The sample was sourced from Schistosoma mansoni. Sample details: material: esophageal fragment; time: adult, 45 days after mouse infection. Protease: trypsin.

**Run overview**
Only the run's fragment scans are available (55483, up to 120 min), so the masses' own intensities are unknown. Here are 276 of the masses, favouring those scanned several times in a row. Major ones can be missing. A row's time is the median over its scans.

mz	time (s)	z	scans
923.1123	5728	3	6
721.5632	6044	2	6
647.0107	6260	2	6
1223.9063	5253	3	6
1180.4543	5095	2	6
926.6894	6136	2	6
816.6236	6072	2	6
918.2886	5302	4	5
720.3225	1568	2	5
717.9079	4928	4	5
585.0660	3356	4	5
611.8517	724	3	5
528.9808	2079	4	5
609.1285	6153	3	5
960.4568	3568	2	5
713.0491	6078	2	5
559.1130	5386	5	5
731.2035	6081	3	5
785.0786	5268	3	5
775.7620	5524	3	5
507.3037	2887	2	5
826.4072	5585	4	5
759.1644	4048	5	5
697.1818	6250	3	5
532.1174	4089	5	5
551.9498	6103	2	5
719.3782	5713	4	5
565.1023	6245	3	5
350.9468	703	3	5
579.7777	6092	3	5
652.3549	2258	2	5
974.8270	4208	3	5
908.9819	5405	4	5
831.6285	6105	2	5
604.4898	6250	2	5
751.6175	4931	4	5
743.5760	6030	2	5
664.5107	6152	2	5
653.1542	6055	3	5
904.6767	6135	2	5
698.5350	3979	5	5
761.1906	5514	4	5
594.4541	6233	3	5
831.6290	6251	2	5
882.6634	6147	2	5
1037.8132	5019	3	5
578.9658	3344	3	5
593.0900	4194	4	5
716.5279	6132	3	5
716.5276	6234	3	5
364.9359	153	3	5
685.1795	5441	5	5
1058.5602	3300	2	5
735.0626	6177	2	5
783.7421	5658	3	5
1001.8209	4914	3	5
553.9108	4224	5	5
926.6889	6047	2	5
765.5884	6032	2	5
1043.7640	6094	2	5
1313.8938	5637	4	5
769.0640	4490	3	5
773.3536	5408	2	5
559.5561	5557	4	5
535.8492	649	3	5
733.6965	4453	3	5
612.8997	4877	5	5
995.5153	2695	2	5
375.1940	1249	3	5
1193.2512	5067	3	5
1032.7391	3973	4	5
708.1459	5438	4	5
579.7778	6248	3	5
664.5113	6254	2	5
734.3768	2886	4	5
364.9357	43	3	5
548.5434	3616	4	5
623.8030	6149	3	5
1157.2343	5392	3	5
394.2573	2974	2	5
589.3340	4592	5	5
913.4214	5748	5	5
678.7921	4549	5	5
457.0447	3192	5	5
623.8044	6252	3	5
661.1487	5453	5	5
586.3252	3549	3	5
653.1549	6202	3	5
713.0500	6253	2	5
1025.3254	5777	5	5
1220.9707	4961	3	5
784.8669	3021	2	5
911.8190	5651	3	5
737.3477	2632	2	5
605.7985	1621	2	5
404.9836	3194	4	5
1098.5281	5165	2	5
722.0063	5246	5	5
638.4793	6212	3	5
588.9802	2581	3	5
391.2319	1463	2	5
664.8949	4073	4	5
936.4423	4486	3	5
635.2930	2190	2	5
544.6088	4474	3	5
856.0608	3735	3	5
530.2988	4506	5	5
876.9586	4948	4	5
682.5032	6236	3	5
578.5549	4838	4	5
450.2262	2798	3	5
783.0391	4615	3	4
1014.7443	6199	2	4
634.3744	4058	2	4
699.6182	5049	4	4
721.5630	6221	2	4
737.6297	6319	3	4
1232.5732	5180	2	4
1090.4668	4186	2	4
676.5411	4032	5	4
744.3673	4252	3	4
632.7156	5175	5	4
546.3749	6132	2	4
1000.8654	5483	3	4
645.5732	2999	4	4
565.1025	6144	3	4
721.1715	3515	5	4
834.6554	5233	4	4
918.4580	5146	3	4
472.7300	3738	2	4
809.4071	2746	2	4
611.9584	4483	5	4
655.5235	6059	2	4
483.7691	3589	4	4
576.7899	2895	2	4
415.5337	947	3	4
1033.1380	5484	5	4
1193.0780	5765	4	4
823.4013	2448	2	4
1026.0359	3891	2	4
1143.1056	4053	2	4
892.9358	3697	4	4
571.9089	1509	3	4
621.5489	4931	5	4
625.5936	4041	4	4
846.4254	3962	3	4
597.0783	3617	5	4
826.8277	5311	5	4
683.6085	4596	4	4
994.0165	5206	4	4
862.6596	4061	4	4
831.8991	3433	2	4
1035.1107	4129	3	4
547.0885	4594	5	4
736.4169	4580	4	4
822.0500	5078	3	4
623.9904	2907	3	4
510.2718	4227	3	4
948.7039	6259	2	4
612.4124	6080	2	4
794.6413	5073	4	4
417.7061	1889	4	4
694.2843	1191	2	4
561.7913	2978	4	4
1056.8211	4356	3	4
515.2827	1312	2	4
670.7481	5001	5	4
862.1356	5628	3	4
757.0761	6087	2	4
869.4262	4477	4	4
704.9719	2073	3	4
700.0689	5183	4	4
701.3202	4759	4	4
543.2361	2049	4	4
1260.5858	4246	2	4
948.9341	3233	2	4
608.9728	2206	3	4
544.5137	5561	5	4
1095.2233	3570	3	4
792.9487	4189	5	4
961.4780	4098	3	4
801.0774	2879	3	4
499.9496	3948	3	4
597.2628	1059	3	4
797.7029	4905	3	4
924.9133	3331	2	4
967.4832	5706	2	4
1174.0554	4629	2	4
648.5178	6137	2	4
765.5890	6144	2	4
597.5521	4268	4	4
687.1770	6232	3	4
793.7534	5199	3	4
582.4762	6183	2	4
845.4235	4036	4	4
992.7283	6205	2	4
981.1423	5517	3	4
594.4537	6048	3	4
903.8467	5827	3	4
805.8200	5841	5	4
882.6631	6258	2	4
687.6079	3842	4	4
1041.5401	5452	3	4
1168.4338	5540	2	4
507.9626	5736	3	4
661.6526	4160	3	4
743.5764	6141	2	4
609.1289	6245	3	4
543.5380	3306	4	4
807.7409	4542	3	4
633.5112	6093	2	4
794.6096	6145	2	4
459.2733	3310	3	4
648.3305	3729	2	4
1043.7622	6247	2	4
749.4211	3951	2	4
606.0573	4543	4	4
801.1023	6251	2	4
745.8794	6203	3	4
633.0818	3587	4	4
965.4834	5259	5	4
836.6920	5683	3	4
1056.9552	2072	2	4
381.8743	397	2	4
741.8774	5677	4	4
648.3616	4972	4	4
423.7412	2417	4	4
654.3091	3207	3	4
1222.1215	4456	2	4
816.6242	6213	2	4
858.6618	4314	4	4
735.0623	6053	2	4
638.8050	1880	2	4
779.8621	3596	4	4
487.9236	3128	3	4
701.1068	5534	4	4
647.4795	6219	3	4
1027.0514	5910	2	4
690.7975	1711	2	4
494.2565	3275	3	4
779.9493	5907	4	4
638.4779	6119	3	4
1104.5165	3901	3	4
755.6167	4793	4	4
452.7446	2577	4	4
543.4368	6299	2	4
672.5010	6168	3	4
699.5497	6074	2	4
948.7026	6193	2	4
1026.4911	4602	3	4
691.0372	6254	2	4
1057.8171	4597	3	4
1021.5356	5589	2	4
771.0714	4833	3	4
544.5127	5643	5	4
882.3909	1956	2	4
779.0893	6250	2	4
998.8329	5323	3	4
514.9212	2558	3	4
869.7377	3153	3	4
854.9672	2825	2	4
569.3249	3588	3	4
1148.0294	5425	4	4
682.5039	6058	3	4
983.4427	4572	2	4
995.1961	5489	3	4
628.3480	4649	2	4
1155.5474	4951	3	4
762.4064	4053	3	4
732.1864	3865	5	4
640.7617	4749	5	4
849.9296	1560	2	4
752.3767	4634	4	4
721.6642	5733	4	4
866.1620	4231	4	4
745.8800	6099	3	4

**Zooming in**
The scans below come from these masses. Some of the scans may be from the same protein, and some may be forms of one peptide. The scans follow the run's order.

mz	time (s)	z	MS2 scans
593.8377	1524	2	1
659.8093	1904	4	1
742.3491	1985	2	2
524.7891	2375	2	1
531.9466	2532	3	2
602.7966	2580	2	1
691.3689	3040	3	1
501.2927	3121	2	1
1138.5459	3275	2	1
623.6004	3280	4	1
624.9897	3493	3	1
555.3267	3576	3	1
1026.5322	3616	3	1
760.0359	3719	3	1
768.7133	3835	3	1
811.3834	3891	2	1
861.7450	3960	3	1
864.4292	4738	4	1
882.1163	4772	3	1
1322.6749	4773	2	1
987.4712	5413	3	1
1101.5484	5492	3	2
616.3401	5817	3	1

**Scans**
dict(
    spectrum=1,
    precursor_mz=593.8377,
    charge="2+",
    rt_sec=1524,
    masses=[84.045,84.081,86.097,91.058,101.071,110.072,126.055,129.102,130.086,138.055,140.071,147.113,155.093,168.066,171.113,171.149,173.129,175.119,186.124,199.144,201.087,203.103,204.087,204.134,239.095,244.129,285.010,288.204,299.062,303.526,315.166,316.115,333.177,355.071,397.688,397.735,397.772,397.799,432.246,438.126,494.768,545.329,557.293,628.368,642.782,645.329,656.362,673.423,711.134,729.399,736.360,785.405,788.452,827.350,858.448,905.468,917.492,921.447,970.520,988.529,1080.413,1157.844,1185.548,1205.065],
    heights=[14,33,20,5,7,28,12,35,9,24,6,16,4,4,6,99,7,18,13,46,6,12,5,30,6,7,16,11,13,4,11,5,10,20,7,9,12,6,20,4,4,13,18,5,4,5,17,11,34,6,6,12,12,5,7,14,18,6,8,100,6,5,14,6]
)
Likeliest peptide: VVAEDKIVEGK (prob. 99%)
Source protein: Dynein heavy chain, cytoplasmic (A0A3Q0KQP0)
Peaks accounted for:
  988.529 y9
  171.149 a2
  199.144 b2
  129.102 y1-H2O
  84.081 immonium K-NH3
  204.134 y2
  86.097 immonium L/I
  432.246 y4
  917.492 y8
  147.113 y1
  84.045 immonium E-H2O
  545.329 y5
  186.124 y2-H2O
  788.452 y7
  315.166 y3-H2O
  673.423 y6
  333.177 y3
  130.086 y1-NH3
  970.520 y9-H2O
  244.129 int DK
  171.113 int VA
  201.087 int AE
  316.115 int AED
  494.768 y9++

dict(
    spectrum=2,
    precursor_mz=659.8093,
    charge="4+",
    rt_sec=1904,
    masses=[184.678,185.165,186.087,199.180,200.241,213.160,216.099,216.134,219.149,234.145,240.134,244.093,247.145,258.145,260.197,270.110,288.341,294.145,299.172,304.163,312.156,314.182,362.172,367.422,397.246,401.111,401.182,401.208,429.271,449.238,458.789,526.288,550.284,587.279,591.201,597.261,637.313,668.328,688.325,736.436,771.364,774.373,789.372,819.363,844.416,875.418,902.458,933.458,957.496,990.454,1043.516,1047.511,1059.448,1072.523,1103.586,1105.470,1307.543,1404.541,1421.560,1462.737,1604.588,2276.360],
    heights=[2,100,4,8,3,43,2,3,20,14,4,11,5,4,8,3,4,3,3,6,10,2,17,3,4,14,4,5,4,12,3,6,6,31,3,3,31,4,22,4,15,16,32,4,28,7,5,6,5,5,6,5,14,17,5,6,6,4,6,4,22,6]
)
Likeliest peptide: VLLGQKDQFDANDSDDTHSTSQSK (prob. 90%)
Source protein: Dynein heavy chain, cytoplasmic (A0A3Q0KQP0)
Peaks accounted for:
  185.165 a2
  213.160 b2
  637.313 y6
  774.373 y7
  234.145 y2
  449.238 y4
  875.418 y8
  1105.470 y10
  1307.543 y12
  1421.560 y13
  550.284 y5
  990.454 y9
  1404.541 y13-NH3
  736.436 b7-H2O
  299.172 int LGQ
  216.134 y2-H2O
  314.182 int GQK

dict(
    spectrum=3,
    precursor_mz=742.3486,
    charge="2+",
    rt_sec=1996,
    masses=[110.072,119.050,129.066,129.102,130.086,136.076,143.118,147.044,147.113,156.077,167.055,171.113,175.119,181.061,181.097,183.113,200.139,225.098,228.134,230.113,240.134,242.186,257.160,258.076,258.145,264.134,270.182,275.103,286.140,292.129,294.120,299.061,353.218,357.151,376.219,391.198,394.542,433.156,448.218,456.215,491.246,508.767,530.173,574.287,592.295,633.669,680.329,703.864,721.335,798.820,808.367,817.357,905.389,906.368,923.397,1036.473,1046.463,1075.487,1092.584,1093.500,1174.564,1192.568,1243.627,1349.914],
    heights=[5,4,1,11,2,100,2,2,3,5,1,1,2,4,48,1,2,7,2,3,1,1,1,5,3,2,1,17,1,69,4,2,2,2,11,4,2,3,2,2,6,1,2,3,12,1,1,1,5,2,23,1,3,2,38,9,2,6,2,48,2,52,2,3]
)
Likeliest peptide: YQVGIDSETDTQK (prob. 99%)
Source protein: Dynein heavy chain, cytoplasmic (A0A3Q0KQP0)
Peaks accounted for:
  136.076 immonium Y
  292.129 b2
  1192.568 y11
  1093.500 y10
  923.397 y8
  808.367 y7
  275.103 b2-NH3
  592.295 y5
  376.219 y3
  129.102 y1-H2O
  1036.473 y9
  1075.487 y10-H2O
  491.246 y4
  721.335 y6
  391.198 b3
  147.113 y1
  433.156 int DSET
  258.145 y2-NH3
  905.389 y8-H2O
  230.113 int TQ
  574.287 y5-H2O
  1174.564 y11-H2O
  143.118 int GI-CO
  200.139 int QV-CO
  906.368 y8-NH3
  130.086 y1-NH3
  264.134 a2
  448.218 b4
  228.134 int QV
  171.113 int GI
  286.140 int GID
  270.182 int VGI
  257.160 y2-H2O

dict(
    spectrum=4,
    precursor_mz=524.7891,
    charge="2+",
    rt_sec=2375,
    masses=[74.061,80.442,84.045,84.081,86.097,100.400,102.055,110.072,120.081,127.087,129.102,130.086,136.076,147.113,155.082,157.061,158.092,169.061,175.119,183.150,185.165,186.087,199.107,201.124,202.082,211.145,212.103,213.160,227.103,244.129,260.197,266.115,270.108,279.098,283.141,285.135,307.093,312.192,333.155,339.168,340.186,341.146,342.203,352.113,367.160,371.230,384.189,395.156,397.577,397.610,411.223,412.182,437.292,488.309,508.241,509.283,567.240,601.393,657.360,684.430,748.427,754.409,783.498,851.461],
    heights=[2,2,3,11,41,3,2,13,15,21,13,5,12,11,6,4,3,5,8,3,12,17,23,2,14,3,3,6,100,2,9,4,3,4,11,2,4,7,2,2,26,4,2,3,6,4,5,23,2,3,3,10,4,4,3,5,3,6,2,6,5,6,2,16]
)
Likeliest peptide: SNVM(+15.99)IVELK (prob. 99%)
Source protein: Dynein heavy chain, cytoplasmic (A0A3Q0KQP0)
Peaks accounted for:
  86.097 immonium L/I
  202.082 b2
  129.102 y1-H2O
  283.141 b3-H2O
  84.081 immonium K-NH3
  147.113 y1
  260.197 y2
  684.430 y6-CH4SO
  601.393 y5
  748.427 y6
  130.086 y1-NH3
  384.189 b4-CH4SO
  488.309 y4
  371.230 y3-H2O
  84.045 immonium E-H2O
  102.055 immonium E
  783.498 y7-CH4SO

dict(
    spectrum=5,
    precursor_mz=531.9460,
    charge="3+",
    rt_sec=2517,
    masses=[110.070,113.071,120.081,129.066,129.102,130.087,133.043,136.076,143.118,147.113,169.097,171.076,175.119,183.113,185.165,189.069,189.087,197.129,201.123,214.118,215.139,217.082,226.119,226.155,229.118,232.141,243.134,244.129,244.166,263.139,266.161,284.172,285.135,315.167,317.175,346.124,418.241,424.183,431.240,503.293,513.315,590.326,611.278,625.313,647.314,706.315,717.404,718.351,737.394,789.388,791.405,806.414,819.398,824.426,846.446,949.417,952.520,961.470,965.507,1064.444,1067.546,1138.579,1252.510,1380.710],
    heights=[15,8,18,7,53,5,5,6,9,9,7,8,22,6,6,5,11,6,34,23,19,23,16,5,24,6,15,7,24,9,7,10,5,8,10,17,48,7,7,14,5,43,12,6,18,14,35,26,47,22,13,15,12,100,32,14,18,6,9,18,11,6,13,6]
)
Likeliest peptide: GGVLEADKSFSSQLR (prob. 99%)
Source protein: Dynein heavy chain, cytoplasmic (A0A3Q0KQP0)
Peaks accounted for:
  824.426 y7
  737.394 y6
  590.326 y5
  214.118 b3
  175.119 y1
  952.520 y8
  120.081 immonium F
  806.414 y7-H2O
  503.293 y4
  1067.546 y9
  315.167 int ADK
  1138.579 y10
  1380.710 y12
  625.313 y11-H2O++
Another precursor seems to contribute: VEIGMDC(+57.02)AASEFHK, charge 3, m/z 531.91; its peaks: y1 147.113, b2 229.118, y2 284.172, y3 431.240, y5 647.314, y6 718.351, y7 789.388, y8 949.417, y9 1064.444, y11 1252.510

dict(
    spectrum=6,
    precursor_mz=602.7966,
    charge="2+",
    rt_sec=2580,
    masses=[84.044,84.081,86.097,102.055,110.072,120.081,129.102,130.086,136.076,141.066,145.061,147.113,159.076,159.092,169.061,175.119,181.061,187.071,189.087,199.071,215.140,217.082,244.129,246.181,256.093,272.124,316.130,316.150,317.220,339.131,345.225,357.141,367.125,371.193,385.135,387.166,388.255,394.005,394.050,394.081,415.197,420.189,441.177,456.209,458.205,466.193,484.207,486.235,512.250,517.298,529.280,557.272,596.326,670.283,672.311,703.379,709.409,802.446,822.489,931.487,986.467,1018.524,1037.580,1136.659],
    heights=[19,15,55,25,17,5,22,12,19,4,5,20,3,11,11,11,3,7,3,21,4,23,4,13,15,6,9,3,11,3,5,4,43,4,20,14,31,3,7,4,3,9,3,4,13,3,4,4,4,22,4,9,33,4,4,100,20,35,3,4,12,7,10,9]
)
Likeliest peptide: EGSEVWEAAVK (prob. 99%)
Source protein: Dynein heavy chain, cytoplasmic (A0A3Q0KQP0)
Peaks accounted for:
  703.379 y6
  802.446 y7
  388.255 y4
  102.055 a1
  217.082 int SE
  129.102 y1-H2O
  517.298 y5
  199.071 int SE-H2O
  147.113 y1
  385.135 b4-H2O
  84.044 immonium E-H2O
  256.093 b3-H2O
  84.081 immonium K-NH3
  387.166 int WEA
  458.205 int WEAA
  246.181 y2
  130.086 y1-NH3
  317.220 y3
  169.061 b2-H2O
  159.092 immonium W
  316.130 int WE
  187.071 b2
  1018.524 y9
  272.124 int EAA
  931.487 y8
  486.235 int VWEA
  670.283 b6-H2O
  371.193 int EAAV
  484.207 b5-H2O
  316.150 int SEV
  189.087 int SE-CO
  415.197 int EVW
  159.076 a2
Another precursor seems to contribute: SGVYQHVSGALLGGHAVR, charge 3, m/z 603.32; its peaks: b2 145.061, y1 175.119, b3 244.129, y3 345.225, y6 596.326, b6 672.311, y7 709.409, y8 822.489, b10 986.467, y11 1037.580, y12 1136.659

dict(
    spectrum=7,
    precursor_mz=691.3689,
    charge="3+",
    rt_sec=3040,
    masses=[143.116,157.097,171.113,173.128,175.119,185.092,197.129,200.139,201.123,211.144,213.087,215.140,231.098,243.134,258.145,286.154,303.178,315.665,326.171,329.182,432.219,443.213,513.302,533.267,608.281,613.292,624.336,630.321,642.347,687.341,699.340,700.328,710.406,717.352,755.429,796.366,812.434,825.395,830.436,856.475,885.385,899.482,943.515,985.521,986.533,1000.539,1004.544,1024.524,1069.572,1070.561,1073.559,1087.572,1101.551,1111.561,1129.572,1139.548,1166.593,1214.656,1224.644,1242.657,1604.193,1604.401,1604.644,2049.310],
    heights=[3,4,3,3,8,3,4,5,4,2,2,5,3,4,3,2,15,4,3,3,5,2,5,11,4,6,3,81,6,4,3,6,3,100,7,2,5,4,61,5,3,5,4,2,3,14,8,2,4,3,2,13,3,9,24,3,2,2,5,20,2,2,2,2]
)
Likeliest peptide: AKEALELTESGLLSPTEQR (prob. 99%)
Source protein: Dynein heavy chain, cytoplasmic (A0A3Q0KQP0)
Peaks accounted for:
  717.352 y6
  630.321 y5
  830.436 y7
  1129.572 b11
  1242.657 b12
  303.178 y2
  1000.539 y9
  1087.572 y10
  533.267 y4
  1111.561 b11-H2O
  175.119 y1
  755.429 b7
  613.292 y5-NH3
  642.347 b6
  700.328 y6-NH3
  432.219 y3
  1224.644 b12-H2O
  215.140 int LT
  856.475 b8
  513.302 b5
  200.139 b2
  943.515 y8
  243.134 int LE
  1069.572 y10-H2O
  157.097 int SP-CO
  201.123 int LS
  315.665 y5++
  197.129 int LT-H2O
  258.145 int KE
  329.182 b3
  171.113 int GL
  173.128 int LS-CO
  185.092 int SP
  624.336 b6-H2O
  699.340 y6-H2O
  231.098 int TE
  143.116 int GL-CO
  443.213 int EALE
  286.154 y2-NH3
  985.521 b9
  213.087 int TE-H2O
  1214.656 a12

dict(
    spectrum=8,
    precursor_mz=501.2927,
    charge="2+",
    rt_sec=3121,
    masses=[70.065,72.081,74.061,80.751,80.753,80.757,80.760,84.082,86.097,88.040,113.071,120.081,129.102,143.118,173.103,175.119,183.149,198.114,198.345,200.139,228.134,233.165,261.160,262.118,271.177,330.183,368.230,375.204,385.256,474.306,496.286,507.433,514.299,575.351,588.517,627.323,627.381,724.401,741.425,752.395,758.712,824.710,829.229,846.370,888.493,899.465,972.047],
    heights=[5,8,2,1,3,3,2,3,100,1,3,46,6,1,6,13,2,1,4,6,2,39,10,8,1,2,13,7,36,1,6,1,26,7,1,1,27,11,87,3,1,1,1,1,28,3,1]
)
Likeliest peptide: IFNIEPIR (prob. 99%)
Source protein: Dynein heavy chain, cytoplasmic (A0A3Q0KQP0)
Peaks accounted for:
  86.097 immonium L/I
  741.425 y6
  120.081 immonium F
  233.165 a2
  385.256 y3
  888.493 y7
  627.381 y5
  514.299 y4
  175.119 y1
  368.230 y3-NH3
  724.401 y6-NH3
  261.160 b2
  262.118 int FN
  375.204 b3
  200.139 int NI-CO
  496.286 y4-H2O
  70.065 immonium P
  228.134 int NI
  271.177 y2-NH3

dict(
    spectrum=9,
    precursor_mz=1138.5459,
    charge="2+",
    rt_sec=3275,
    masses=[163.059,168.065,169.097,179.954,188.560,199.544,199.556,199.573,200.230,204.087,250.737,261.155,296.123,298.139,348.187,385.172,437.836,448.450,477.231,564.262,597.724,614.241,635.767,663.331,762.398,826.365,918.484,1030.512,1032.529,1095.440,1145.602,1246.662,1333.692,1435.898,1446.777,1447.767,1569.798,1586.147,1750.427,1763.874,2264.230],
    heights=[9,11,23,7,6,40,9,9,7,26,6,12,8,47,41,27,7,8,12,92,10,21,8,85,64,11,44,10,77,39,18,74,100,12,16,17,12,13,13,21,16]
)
Likeliest peptide: DTPAESNDLSTINGVVVSESGGK (prob. 99%)
Source protein: Dynein heavy chain, cytoplasmic (A0A3Q0KQP0)
Peaks accounted for:
  1333.692 y14
  564.262 y6
  663.331 y7
  1032.529 y11
  1246.662 y13
  762.398 y8
  298.139 int PAE
  918.484 y10
  348.187 y4
  385.172 b4
  169.097 int PA
  614.241 int PAESND
  1446.777 y15
  261.155 y3
  477.231 y5
  1030.512 y21++
  296.123 b3-H2O

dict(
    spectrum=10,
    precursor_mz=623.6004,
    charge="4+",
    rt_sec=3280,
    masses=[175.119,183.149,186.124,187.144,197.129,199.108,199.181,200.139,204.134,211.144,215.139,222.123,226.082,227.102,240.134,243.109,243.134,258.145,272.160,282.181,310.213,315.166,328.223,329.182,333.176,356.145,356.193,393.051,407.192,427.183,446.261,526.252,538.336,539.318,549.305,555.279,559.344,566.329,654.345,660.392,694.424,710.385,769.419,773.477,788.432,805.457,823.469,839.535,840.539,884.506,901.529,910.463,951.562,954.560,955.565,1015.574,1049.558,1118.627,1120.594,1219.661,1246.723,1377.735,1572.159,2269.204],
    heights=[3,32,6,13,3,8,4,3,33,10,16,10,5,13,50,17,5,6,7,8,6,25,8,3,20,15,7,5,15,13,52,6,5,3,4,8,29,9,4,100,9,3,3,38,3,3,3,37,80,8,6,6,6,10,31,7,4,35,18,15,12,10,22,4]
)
Likeliest peptide: EKPIAGNLKPEEAVNQLTILEGK (prob. 99%)
Source protein: Dynein heavy chain, cytoplasmic (A0A3Q0KQP0)
Peaks accounted for:
  660.392 y6
  446.261 y4
  240.134 b2-H2O
  773.477 y7
  204.134 y2
  183.149 int PI-CO
  559.344 y5
  315.166 y3-H2O
  333.176 y3
  243.109 int NQ
  215.139 int LT
  356.145 int PEE
  427.183 int PEEA
  187.144 int LT-CO
  227.102 int PE
  1377.735 b13
  211.144 int PI
  566.329 int PIAGNL
  282.181 int PIA
  199.108 int PE-CO
  884.506 y8-NH3
  328.223 int LTI
  356.193 int NQL
  1015.574 y9
  951.562 b9
  310.213 int LTI-H2O
  258.145 b2
  901.529 y8
  186.124 y2-H2O
  526.252 int PEEAV
  243.134 int LE
  710.385 b7
  823.469 b8
  805.457 b8-H2O
  539.318 b5
  197.129 int LT-H2O

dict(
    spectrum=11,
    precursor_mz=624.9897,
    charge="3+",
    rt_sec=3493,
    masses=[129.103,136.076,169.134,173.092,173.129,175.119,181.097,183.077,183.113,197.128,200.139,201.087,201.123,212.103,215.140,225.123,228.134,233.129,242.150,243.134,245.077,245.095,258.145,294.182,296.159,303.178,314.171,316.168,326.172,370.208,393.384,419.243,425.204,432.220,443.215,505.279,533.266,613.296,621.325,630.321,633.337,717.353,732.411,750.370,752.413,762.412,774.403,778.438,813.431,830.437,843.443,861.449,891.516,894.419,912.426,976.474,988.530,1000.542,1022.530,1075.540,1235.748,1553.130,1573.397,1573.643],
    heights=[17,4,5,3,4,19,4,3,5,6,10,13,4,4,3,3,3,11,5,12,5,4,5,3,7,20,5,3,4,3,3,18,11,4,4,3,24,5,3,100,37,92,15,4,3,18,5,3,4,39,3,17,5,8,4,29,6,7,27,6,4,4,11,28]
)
Relative to scan 7, this peptide measures about 199.14 Da lighter. Shared peaks include that scan's y1, y2, y3, y4, y5, y6, y7 and y9. Moved by the same mass: that scan's b5 to 314.171 (b3 here), b6 to 443.215 (b4 here).
Likeliest peptide: EALELTESGLLSPTEQR (prob. 99%)
Source protein: Dynein heavy chain, cytoplasmic (A0A3Q0KQP0)
Peaks accounted for:
  630.321 y5
  717.353 y6
  830.437 y7
  533.266 y4
  303.178 y2
  175.119 y1
  201.087 b2
  243.134 int LE
  425.204 b4-H2O
  296.159 b3-H2O
  1000.542 y9
  197.128 int LT-H2O
  258.145 int SGL
  183.113 int LS-H2O
  613.296 y5-NH3
  314.171 b3
  201.123 int LS
  432.220 y3
  173.129 int LS-CO
  443.215 b4
  912.426 b9-H2O
  183.077 b2-H2O
  225.123 int LE-H2O
  173.092 a2
  215.140 int LT

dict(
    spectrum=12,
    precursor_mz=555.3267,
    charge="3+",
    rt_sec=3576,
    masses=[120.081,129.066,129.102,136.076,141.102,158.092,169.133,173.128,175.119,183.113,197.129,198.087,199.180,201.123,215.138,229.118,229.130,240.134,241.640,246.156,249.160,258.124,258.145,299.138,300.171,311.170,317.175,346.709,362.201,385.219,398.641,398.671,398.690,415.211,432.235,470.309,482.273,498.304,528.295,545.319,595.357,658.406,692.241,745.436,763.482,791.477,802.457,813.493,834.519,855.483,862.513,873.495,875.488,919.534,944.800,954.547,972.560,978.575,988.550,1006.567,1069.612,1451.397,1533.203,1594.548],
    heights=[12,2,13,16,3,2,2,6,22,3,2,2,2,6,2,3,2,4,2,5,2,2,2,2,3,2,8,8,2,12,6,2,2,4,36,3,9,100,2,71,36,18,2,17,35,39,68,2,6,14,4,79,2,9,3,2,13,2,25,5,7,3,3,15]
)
Likeliest peptide: LRDLPPVAGSIIWAR (prob. 99%)
Source protein: Dynein heavy chain, cytoplasmic (A0A3Q0KQP0)
Peaks accounted for:
  498.304 b4
  873.495 y8
  545.319 y4
  802.457 y7
  791.477 b7
  595.357 b5
  432.235 y3
  763.482 a7
  988.550 b10-H2O
  175.119 y1
  658.406 y5
  745.436 y6
  855.483 y8-H2O
  972.560 y9
  385.219 b3
  919.534 b9
  482.273 int RDLP
  346.709 b6++
  1069.612 y10
  201.123 int SI
  173.128 int SI-CO
  834.519 a8
  246.156 y2
  1006.567 b10
  240.134 int GSI-H2O
  862.513 b8
  415.211 y3-NH3
  300.171 int IW
  470.309 a4
  229.118 int DL
  183.113 int SI-H2O
  954.547 y9-H2O
  169.133 int PV-CO
  978.575 a10
  258.124 int WA
  158.092 y1-NH3
  229.130 y2-NH3
  197.129 int PV
  528.295 y4-NH3
  129.066 int AG
  258.145 int GSI

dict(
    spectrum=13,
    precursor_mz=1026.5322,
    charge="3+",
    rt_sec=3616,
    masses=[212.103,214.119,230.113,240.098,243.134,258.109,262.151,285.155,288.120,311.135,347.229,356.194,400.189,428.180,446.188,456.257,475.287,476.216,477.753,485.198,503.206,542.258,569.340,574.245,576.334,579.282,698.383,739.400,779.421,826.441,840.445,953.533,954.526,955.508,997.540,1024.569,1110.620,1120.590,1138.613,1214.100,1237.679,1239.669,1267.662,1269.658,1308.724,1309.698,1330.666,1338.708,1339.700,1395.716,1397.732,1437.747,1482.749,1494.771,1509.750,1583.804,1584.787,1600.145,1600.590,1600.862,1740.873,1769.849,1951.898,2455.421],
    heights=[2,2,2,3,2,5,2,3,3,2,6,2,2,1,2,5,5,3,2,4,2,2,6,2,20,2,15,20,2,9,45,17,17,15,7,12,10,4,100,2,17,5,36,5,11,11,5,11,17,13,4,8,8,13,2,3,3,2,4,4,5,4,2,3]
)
Likeliest peptide: ARLDLEQQAIEAGSTGEAVNAITYTQTVK (prob. 99%)
Source protein: Dynein heavy chain, cytoplasmic (A0A3Q0KQP0)
Peaks accounted for:
  1138.613 b10
  840.445 y7
  1267.662 b11
  576.334 y5
  739.400 y6
  1237.679 y11
  1339.700 b12 13C
  953.533 y8
  698.383 b6
  1494.771 y14
  1395.716 b13
  1024.569 y9
  1338.708 b12
  1308.724 y12
  1110.620 a10
  826.441 b7
  1482.749 b14
  1437.747 y13
  569.340 b5
  347.229 y3
  475.287 y4
  258.109 int EQ
  456.257 b4
  1239.669 a11
  1769.849 b17
  1583.804 b15
  240.098 int EQ-H2O
  288.120 int TGE
  285.155 int AVN
  212.103 int TQ-H2O
  230.113 int TQ
  477.753 b8++
  243.134 int LE
  356.194 int AVNA
  214.119 int VN

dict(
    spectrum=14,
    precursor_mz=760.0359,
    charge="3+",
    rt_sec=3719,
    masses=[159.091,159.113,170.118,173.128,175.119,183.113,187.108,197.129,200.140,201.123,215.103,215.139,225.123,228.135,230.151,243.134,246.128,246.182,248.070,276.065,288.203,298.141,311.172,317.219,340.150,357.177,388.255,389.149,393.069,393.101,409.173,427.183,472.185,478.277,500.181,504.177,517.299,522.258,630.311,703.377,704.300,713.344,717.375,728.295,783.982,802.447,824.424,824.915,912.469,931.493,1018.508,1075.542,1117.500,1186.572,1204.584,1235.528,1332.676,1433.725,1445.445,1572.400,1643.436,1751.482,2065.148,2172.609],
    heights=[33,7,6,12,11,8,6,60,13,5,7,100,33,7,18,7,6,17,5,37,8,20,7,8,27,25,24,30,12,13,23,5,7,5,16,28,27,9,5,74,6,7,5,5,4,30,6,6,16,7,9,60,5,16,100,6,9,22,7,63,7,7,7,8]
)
Relative to scan 6, this peptide measures about 1073.51 Da heavier. Shared peaks include scan 6's y2, y3, y4, y5, y6, y7 and y8.
Likeliest peptide: EIDC(+57.02)LDVTKEGSEVWEAAVK (prob. 99%)
Source protein: Dynein heavy chain, cytoplasmic (A0A3Q0KQP0)
Peaks accounted for:
  1204.584 y11
  215.139 a2
  703.377 y6
  1075.542 y10
  276.065 int DC(+57.02)
  159.091 immonium W
  225.123 b2-H2O
  389.149 int IDC(+57.02)
  802.447 y7
  504.177 int DC(+57.02)LD
  517.299 y5
  340.150 b3-H2O
  388.255 y4
  1433.725 y13
  230.151 int TK
  246.182 y2
  500.181 b4-H2O
  1186.572 y11-H2O
  173.128 int VT-CO
  1332.676 y12
  317.219 y3
  183.113 int VT-H2O
  159.113 y3++
  243.134 b2
  931.493 y8
  215.103 int DV
  824.424 y15++
  187.108 int DV-CO
  201.123 int VT
  728.295 b6-H2O
  248.070 int DC(+57.02)-CO
  717.375 y13++

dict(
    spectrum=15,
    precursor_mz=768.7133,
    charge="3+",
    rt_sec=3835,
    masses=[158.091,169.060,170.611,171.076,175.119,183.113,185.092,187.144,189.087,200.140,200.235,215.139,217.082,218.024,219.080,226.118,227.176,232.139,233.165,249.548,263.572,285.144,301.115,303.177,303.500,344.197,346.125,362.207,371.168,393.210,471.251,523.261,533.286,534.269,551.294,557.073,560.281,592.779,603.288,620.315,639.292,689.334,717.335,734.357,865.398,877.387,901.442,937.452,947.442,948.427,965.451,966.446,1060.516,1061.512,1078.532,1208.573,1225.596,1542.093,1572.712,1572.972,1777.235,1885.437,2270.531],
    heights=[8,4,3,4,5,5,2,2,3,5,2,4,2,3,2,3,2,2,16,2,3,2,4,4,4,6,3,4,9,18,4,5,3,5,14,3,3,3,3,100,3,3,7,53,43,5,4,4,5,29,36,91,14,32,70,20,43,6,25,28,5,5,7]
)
Likeliest peptide: QVSVHPDMAIFITMNPGYAGR (prob. 99%)
Source protein: Dynein heavy chain, cytoplasmic (A0A3Q0KQP0)
Peaks accounted for:
  620.315 y6
  966.446 y9
  1078.532 b10
  734.357 y7
  1225.596 b11
  865.398 y8
  965.451 b9
  1061.512 b10-NH3
  948.427 b9-NH3
  1208.573 b11-NH3
  551.294 b5
  1060.516 b10-H2O
  158.091 y1-NH3
  717.335 y7-NH3
  344.197 int FIT-H2O
  947.442 b9-H2O
  175.119 y1
  523.261 y5
  534.269 b5-NH3
  200.140 a2
  877.387 b8-NH3
  215.139 int IT
  362.207 int FIT
  303.177 y3
  937.452 a9
  603.288 y6-NH3
  533.286 b5-H2O
  187.144 int IT-CO
  232.139 y2

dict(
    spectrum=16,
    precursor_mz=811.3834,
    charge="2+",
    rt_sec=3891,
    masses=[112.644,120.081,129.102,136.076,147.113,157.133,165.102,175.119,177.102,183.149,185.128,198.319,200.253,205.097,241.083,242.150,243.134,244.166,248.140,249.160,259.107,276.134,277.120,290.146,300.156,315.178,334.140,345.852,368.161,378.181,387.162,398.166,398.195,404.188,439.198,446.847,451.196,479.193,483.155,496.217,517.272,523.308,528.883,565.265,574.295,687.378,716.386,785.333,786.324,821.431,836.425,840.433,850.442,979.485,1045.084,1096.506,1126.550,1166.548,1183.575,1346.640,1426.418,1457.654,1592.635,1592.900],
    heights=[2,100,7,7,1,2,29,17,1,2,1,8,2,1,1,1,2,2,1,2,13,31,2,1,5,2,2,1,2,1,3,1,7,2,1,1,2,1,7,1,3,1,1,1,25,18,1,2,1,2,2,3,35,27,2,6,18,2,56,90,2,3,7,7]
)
Likeliest peptide: FQYGFEYLGLNDR (prob. 99%)
Source protein: Dynein heavy chain, cytoplasmic (A0A3Q0KQP0)
Peaks accounted for:
  120.081 immonium F
  1346.640 y11
  1183.575 y10
  850.442 y7
  276.134 b2
  979.485 y8
  574.295 y5
  1126.550 y9
  687.378 y6
  175.119 y1
  259.107 b2-NH3
  136.076 immonium Y
  387.162 y3-NH3
  517.272 y4
  368.161 int YGF
  1166.548 y10-NH3
  404.188 y3
  334.140 int GFE
  277.120 int FE
  479.193 b4-NH3
  205.097 int GF
  177.102 int GF-CO
  439.198 b3
  496.217 b4
  290.146 y2
  248.140 a2

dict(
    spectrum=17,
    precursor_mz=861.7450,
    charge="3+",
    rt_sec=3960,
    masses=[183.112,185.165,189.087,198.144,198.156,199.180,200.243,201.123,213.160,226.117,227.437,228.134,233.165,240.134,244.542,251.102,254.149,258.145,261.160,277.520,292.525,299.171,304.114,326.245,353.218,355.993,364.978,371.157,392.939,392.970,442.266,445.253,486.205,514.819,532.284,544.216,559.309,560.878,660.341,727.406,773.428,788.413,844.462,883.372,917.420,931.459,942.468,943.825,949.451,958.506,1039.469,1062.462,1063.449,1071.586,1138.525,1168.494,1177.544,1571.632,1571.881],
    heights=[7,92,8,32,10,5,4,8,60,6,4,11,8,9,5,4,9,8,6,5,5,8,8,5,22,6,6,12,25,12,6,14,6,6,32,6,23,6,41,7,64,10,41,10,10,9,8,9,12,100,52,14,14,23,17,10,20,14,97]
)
Likeliest peptide: TSDFEDKLDDAQFLNALQSGVNR (prob. 90%)
Source protein: Dynein heavy chain, cytoplasmic (A0A3Q0KQP0)
Peaks accounted for:
  958.506 y9
  773.428 y7
  660.341 y6
  844.462 y8
  532.284 y5
  1071.586 y10
  445.253 y4
  189.087 b2
  304.114 b3
  299.171 int LNA

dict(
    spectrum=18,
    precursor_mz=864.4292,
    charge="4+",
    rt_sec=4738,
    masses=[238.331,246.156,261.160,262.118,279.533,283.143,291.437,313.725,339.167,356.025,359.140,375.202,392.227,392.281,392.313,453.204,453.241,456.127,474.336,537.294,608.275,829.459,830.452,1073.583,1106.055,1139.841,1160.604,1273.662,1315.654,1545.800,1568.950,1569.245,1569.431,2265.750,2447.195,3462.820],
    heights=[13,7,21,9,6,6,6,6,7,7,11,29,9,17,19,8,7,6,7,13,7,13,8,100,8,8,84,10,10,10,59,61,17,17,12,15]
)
Likeliest peptide: FLNFSDGSPYETLHSTISNAISPFYKSYIR (prob. 60%) / other (prob. 40%)
Source protein: Dynein heavy chain, cytoplasmic (A0A3Q0KQP0), if the peptide is right
Peaks accounted for:
  1073.583 y8
  1160.604 y9
  375.202 b3
  261.160 b2
  537.294 y8++
  829.459 y6
  1545.800 y13
  262.118 int NF

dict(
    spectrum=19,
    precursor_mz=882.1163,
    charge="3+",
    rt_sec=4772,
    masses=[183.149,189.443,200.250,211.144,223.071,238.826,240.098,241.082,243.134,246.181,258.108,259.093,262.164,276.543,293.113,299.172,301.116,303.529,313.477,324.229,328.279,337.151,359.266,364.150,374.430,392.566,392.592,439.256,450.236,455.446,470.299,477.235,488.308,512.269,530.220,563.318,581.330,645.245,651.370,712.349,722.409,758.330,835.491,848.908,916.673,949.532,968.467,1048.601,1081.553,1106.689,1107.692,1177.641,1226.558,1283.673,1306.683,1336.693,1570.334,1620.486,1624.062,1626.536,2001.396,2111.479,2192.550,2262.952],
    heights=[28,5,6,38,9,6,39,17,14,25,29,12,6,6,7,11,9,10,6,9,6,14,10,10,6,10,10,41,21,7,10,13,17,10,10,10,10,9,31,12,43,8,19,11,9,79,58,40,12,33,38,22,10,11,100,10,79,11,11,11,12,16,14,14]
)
Likeliest peptide: EQPLLDASDANAIEEVNLAYEIVK (prob. 99%)
Source protein: Dynein heavy chain, cytoplasmic (A0A3Q0KQP0)
Peaks accounted for:
  1306.683 y11
  949.532 y8
  722.409 y6
  439.256 int PLLD
  1048.601 y9
  240.098 b2-H2O
  211.144 int PL
  651.370 y5
  258.108 b2
  183.149 int PL-CO
  246.181 y2
  1177.641 y10
  450.236 b4-H2O
  835.491 y7
  488.308 y4
  241.082 b2-NH3
  337.151 b3-H2O
  243.134 int IE
  477.235 int LAYE
  259.093 int EE
  299.172 int NAI
  359.266 y3
  581.330 b5
  364.150 int AYE
  470.299 y4-H2O
  563.318 b5-H2O
  301.116 int DAN
  324.229 int PLL
  293.113 int YE

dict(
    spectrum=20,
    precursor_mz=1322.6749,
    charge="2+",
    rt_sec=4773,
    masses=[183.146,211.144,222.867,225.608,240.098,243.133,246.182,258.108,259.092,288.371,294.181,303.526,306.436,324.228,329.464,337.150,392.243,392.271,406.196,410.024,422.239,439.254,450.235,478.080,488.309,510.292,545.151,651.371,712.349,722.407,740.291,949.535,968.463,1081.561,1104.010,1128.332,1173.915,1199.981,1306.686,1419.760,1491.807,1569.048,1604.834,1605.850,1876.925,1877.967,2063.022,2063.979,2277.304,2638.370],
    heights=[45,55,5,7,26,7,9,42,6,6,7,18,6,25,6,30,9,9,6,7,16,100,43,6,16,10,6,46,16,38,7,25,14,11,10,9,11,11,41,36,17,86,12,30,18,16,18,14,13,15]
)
The same neutral mass as scan 19, in a different charge state and at about the same time. Shared peaks include that scan's b2, y2, y4, y5, y6, y8 and y11.
Likeliest peptide: EQPLLDASDANAIEEVNLAYEIVK (prob. 90%)
Source protein: Dynein heavy chain, cytoplasmic (A0A3Q0KQP0)
Peaks accounted for:
  439.254 int PLLD
  651.371 y5
  450.235 b4-H2O
  258.108 b2
  1306.686 y11
  722.407 y6
  1419.760 y12
  337.150 b3-H2O
  240.098 b2-H2O
  324.228 int PLL
  949.535 y8
  488.309 y4
  1877.967 y17
  2063.979 y19
  1604.834 y14
  510.292 int PLLDA
  246.182 y2
  406.196 int YEI

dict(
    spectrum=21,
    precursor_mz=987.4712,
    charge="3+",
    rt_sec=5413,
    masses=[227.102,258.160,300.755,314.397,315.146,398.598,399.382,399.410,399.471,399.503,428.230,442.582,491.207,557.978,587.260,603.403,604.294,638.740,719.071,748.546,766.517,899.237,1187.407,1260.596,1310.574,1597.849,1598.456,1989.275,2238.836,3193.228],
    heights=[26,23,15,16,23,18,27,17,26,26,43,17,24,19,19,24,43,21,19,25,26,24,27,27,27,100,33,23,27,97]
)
Likeliest peptide: QWIIFDGDVDPEWVENLNSVLDDNK (prob. 60%) / other (prob. 40%)
Source protein: Dynein heavy chain, cytoplasmic (A0A3Q0KQP0), if the peptide is right
Peaks accounted for:
  428.230 b3
  604.294 y5
  1260.596 y11
  491.207 y4
  315.146 b2
  587.260 y5-NH3

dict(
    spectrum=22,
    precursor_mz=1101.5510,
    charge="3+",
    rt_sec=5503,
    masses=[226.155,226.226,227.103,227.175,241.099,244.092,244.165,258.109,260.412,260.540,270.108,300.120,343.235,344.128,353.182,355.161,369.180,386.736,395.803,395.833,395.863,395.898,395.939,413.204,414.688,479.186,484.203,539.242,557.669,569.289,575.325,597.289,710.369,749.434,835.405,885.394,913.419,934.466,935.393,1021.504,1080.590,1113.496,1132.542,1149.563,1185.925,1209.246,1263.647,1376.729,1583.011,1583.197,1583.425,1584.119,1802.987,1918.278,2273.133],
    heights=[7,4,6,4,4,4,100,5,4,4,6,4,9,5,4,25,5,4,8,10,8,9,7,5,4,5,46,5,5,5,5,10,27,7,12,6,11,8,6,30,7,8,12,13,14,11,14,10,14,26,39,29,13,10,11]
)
Likeliest peptide: GETVNETSIAESLPEQEILIQSVMETMVPK (prob. 60%) / other (prob. 40%)
Source protein: Dynein heavy chain, cytoplasmic (A0A3Q0KQP0), if the peptide is right
Peaks accounted for:
  244.165 y2
  484.203 b5-NH3
  1021.504 y9
  710.369 int PEQEIL
  355.161 int PEQ
  1149.563 y10
  835.405 y7
  1132.542 y10-NH3
  913.419 b9-H2O
  597.289 int PEQEI
  343.235 y3
  1113.496 b11-H2O
  934.466 y8
  226.155 y2-H2O
  270.108 b3-H2O
  369.180 b4-H2O
  575.325 y5

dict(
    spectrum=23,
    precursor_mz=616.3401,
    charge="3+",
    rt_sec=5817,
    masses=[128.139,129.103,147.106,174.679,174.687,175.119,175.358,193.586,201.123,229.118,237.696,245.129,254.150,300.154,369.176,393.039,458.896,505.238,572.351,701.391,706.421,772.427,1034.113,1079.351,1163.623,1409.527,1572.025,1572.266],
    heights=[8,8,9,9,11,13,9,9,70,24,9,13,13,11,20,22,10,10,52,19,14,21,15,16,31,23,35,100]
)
Likeliest peptide: DIASILAPFFAEGGLVAR (prob. 90%)
Source protein: Dynein heavy chain, cytoplasmic (A0A3Q0KQP0)
Peaks accounted for:
  201.123 a2
  572.351 y6
  1163.623 y11
  229.118 b2
  772.427 y8
  369.176 b4-H2O
  701.391 y7
  245.129 int PF
  175.119 y1
  300.154 b3

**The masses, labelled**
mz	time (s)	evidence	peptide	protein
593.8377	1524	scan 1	VVAEDKIVEGK	Dynein heavy chain, cytoplasmic (A0A3Q0KQP0)
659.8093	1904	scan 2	VLLGQKDQFDANDSDDTHSTSQSK	Dynein heavy chain, cytoplasmic (A0A3Q0KQP0)
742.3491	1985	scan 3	YQVGIDSETDTQK	Dynein heavy chain, cytoplasmic (A0A3Q0KQP0)
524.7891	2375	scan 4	SNVM(+15.99)IVELK	Dynein heavy chain, cytoplasmic (A0A3Q0KQP0)
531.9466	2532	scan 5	GGVLEADKSFSSQLR	Dynein heavy chain, cytoplasmic (A0A3Q0KQP0)
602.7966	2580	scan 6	EGSEVWEAAVK	Dynein heavy chain, cytoplasmic (A0A3Q0KQP0)
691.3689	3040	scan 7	AKEALELTESGLLSPTEQR	Dynein heavy chain, cytoplasmic (A0A3Q0KQP0)
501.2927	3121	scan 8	IFNIEPIR	Dynein heavy chain, cytoplasmic (A0A3Q0KQP0)
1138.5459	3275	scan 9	DTPAESNDLSTINGVVVSESGGK	Dynein heavy chain, cytoplasmic (A0A3Q0KQP0)
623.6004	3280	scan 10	EKPIAGNLKPEEAVNQLTILEGK	Dynein heavy chain, cytoplasmic (A0A3Q0KQP0)
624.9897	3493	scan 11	EALELTESGLLSPTEQR	Dynein heavy chain, cytoplasmic (A0A3Q0KQP0)
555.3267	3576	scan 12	LRDLPPVAGSIIWAR	Dynein heavy chain, cytoplasmic (A0A3Q0KQP0)
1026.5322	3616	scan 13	ARLDLEQQAIEAGSTGEAVNAITYTQTVK	Dynein heavy chain, cytoplasmic (A0A3Q0KQP0)
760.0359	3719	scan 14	EIDC(+57.02)LDVTKEGSEVWEAAVK	Dynein heavy chain, cytoplasmic (A0A3Q0KQP0)
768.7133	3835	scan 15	QVSVHPDMAIFITMNPGYAGR	Dynein heavy chain, cytoplasmic (A0A3Q0KQP0)
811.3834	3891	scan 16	FQYGFEYLGLNDR	Dynein heavy chain, cytoplasmic (A0A3Q0KQP0)
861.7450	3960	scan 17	TSDFEDKLDDAQFLNALQSGVNR	Dynein heavy chain, cytoplasmic (A0A3Q0KQP0)
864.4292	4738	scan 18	FLNFSDGSPYETLHSTISNAISPFYKSYIR (uncertain)	Dynein heavy chain, cytoplasmic (A0A3Q0KQP0), if the peptide is right
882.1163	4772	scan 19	EQPLLDASDANAIEEVNLAYEIVK	Dynein heavy chain, cytoplasmic (A0A3Q0KQP0)
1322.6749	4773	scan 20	EQPLLDASDANAIEEVNLAYEIVK	Dynein heavy chain, cytoplasmic (A0A3Q0KQP0)
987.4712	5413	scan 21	QWIIFDGDVDPEWVENLNSVLDDNK (uncertain)	Dynein heavy chain, cytoplasmic (A0A3Q0KQP0), if the peptide is right
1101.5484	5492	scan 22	GETVNETSIAESLPEQEILIQSVMETMVPK (uncertain)	Dynein heavy chain, cytoplasmic (A0A3Q0KQP0), if the peptide is right
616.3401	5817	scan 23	DIASILAPFFAEGGLVAR	Dynein heavy chain, cytoplasmic (A0A3Q0KQP0)

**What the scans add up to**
- Scans 1, 2, 3, 4, 5, 6, 7, 8, 9, 10, 11, 12, 13, 14, 15, 16, 17, 19, 20 and 23: 19 peptides of Dynein heavy chain, cytoplasmic (A0A3Q0KQP0). These scans cover residues 115-129, 222-244, 490-512, 521-564, 651-665, 730-737, 947-970, 1028-1040, 1172-1200, 1266-1276, 1287-1309, 1323-1341, 1419-1427, 1903-1915, 2042-2062 and 2491-2508 of its 4769 residues. Scans 18, 21 and 22 may belong here too.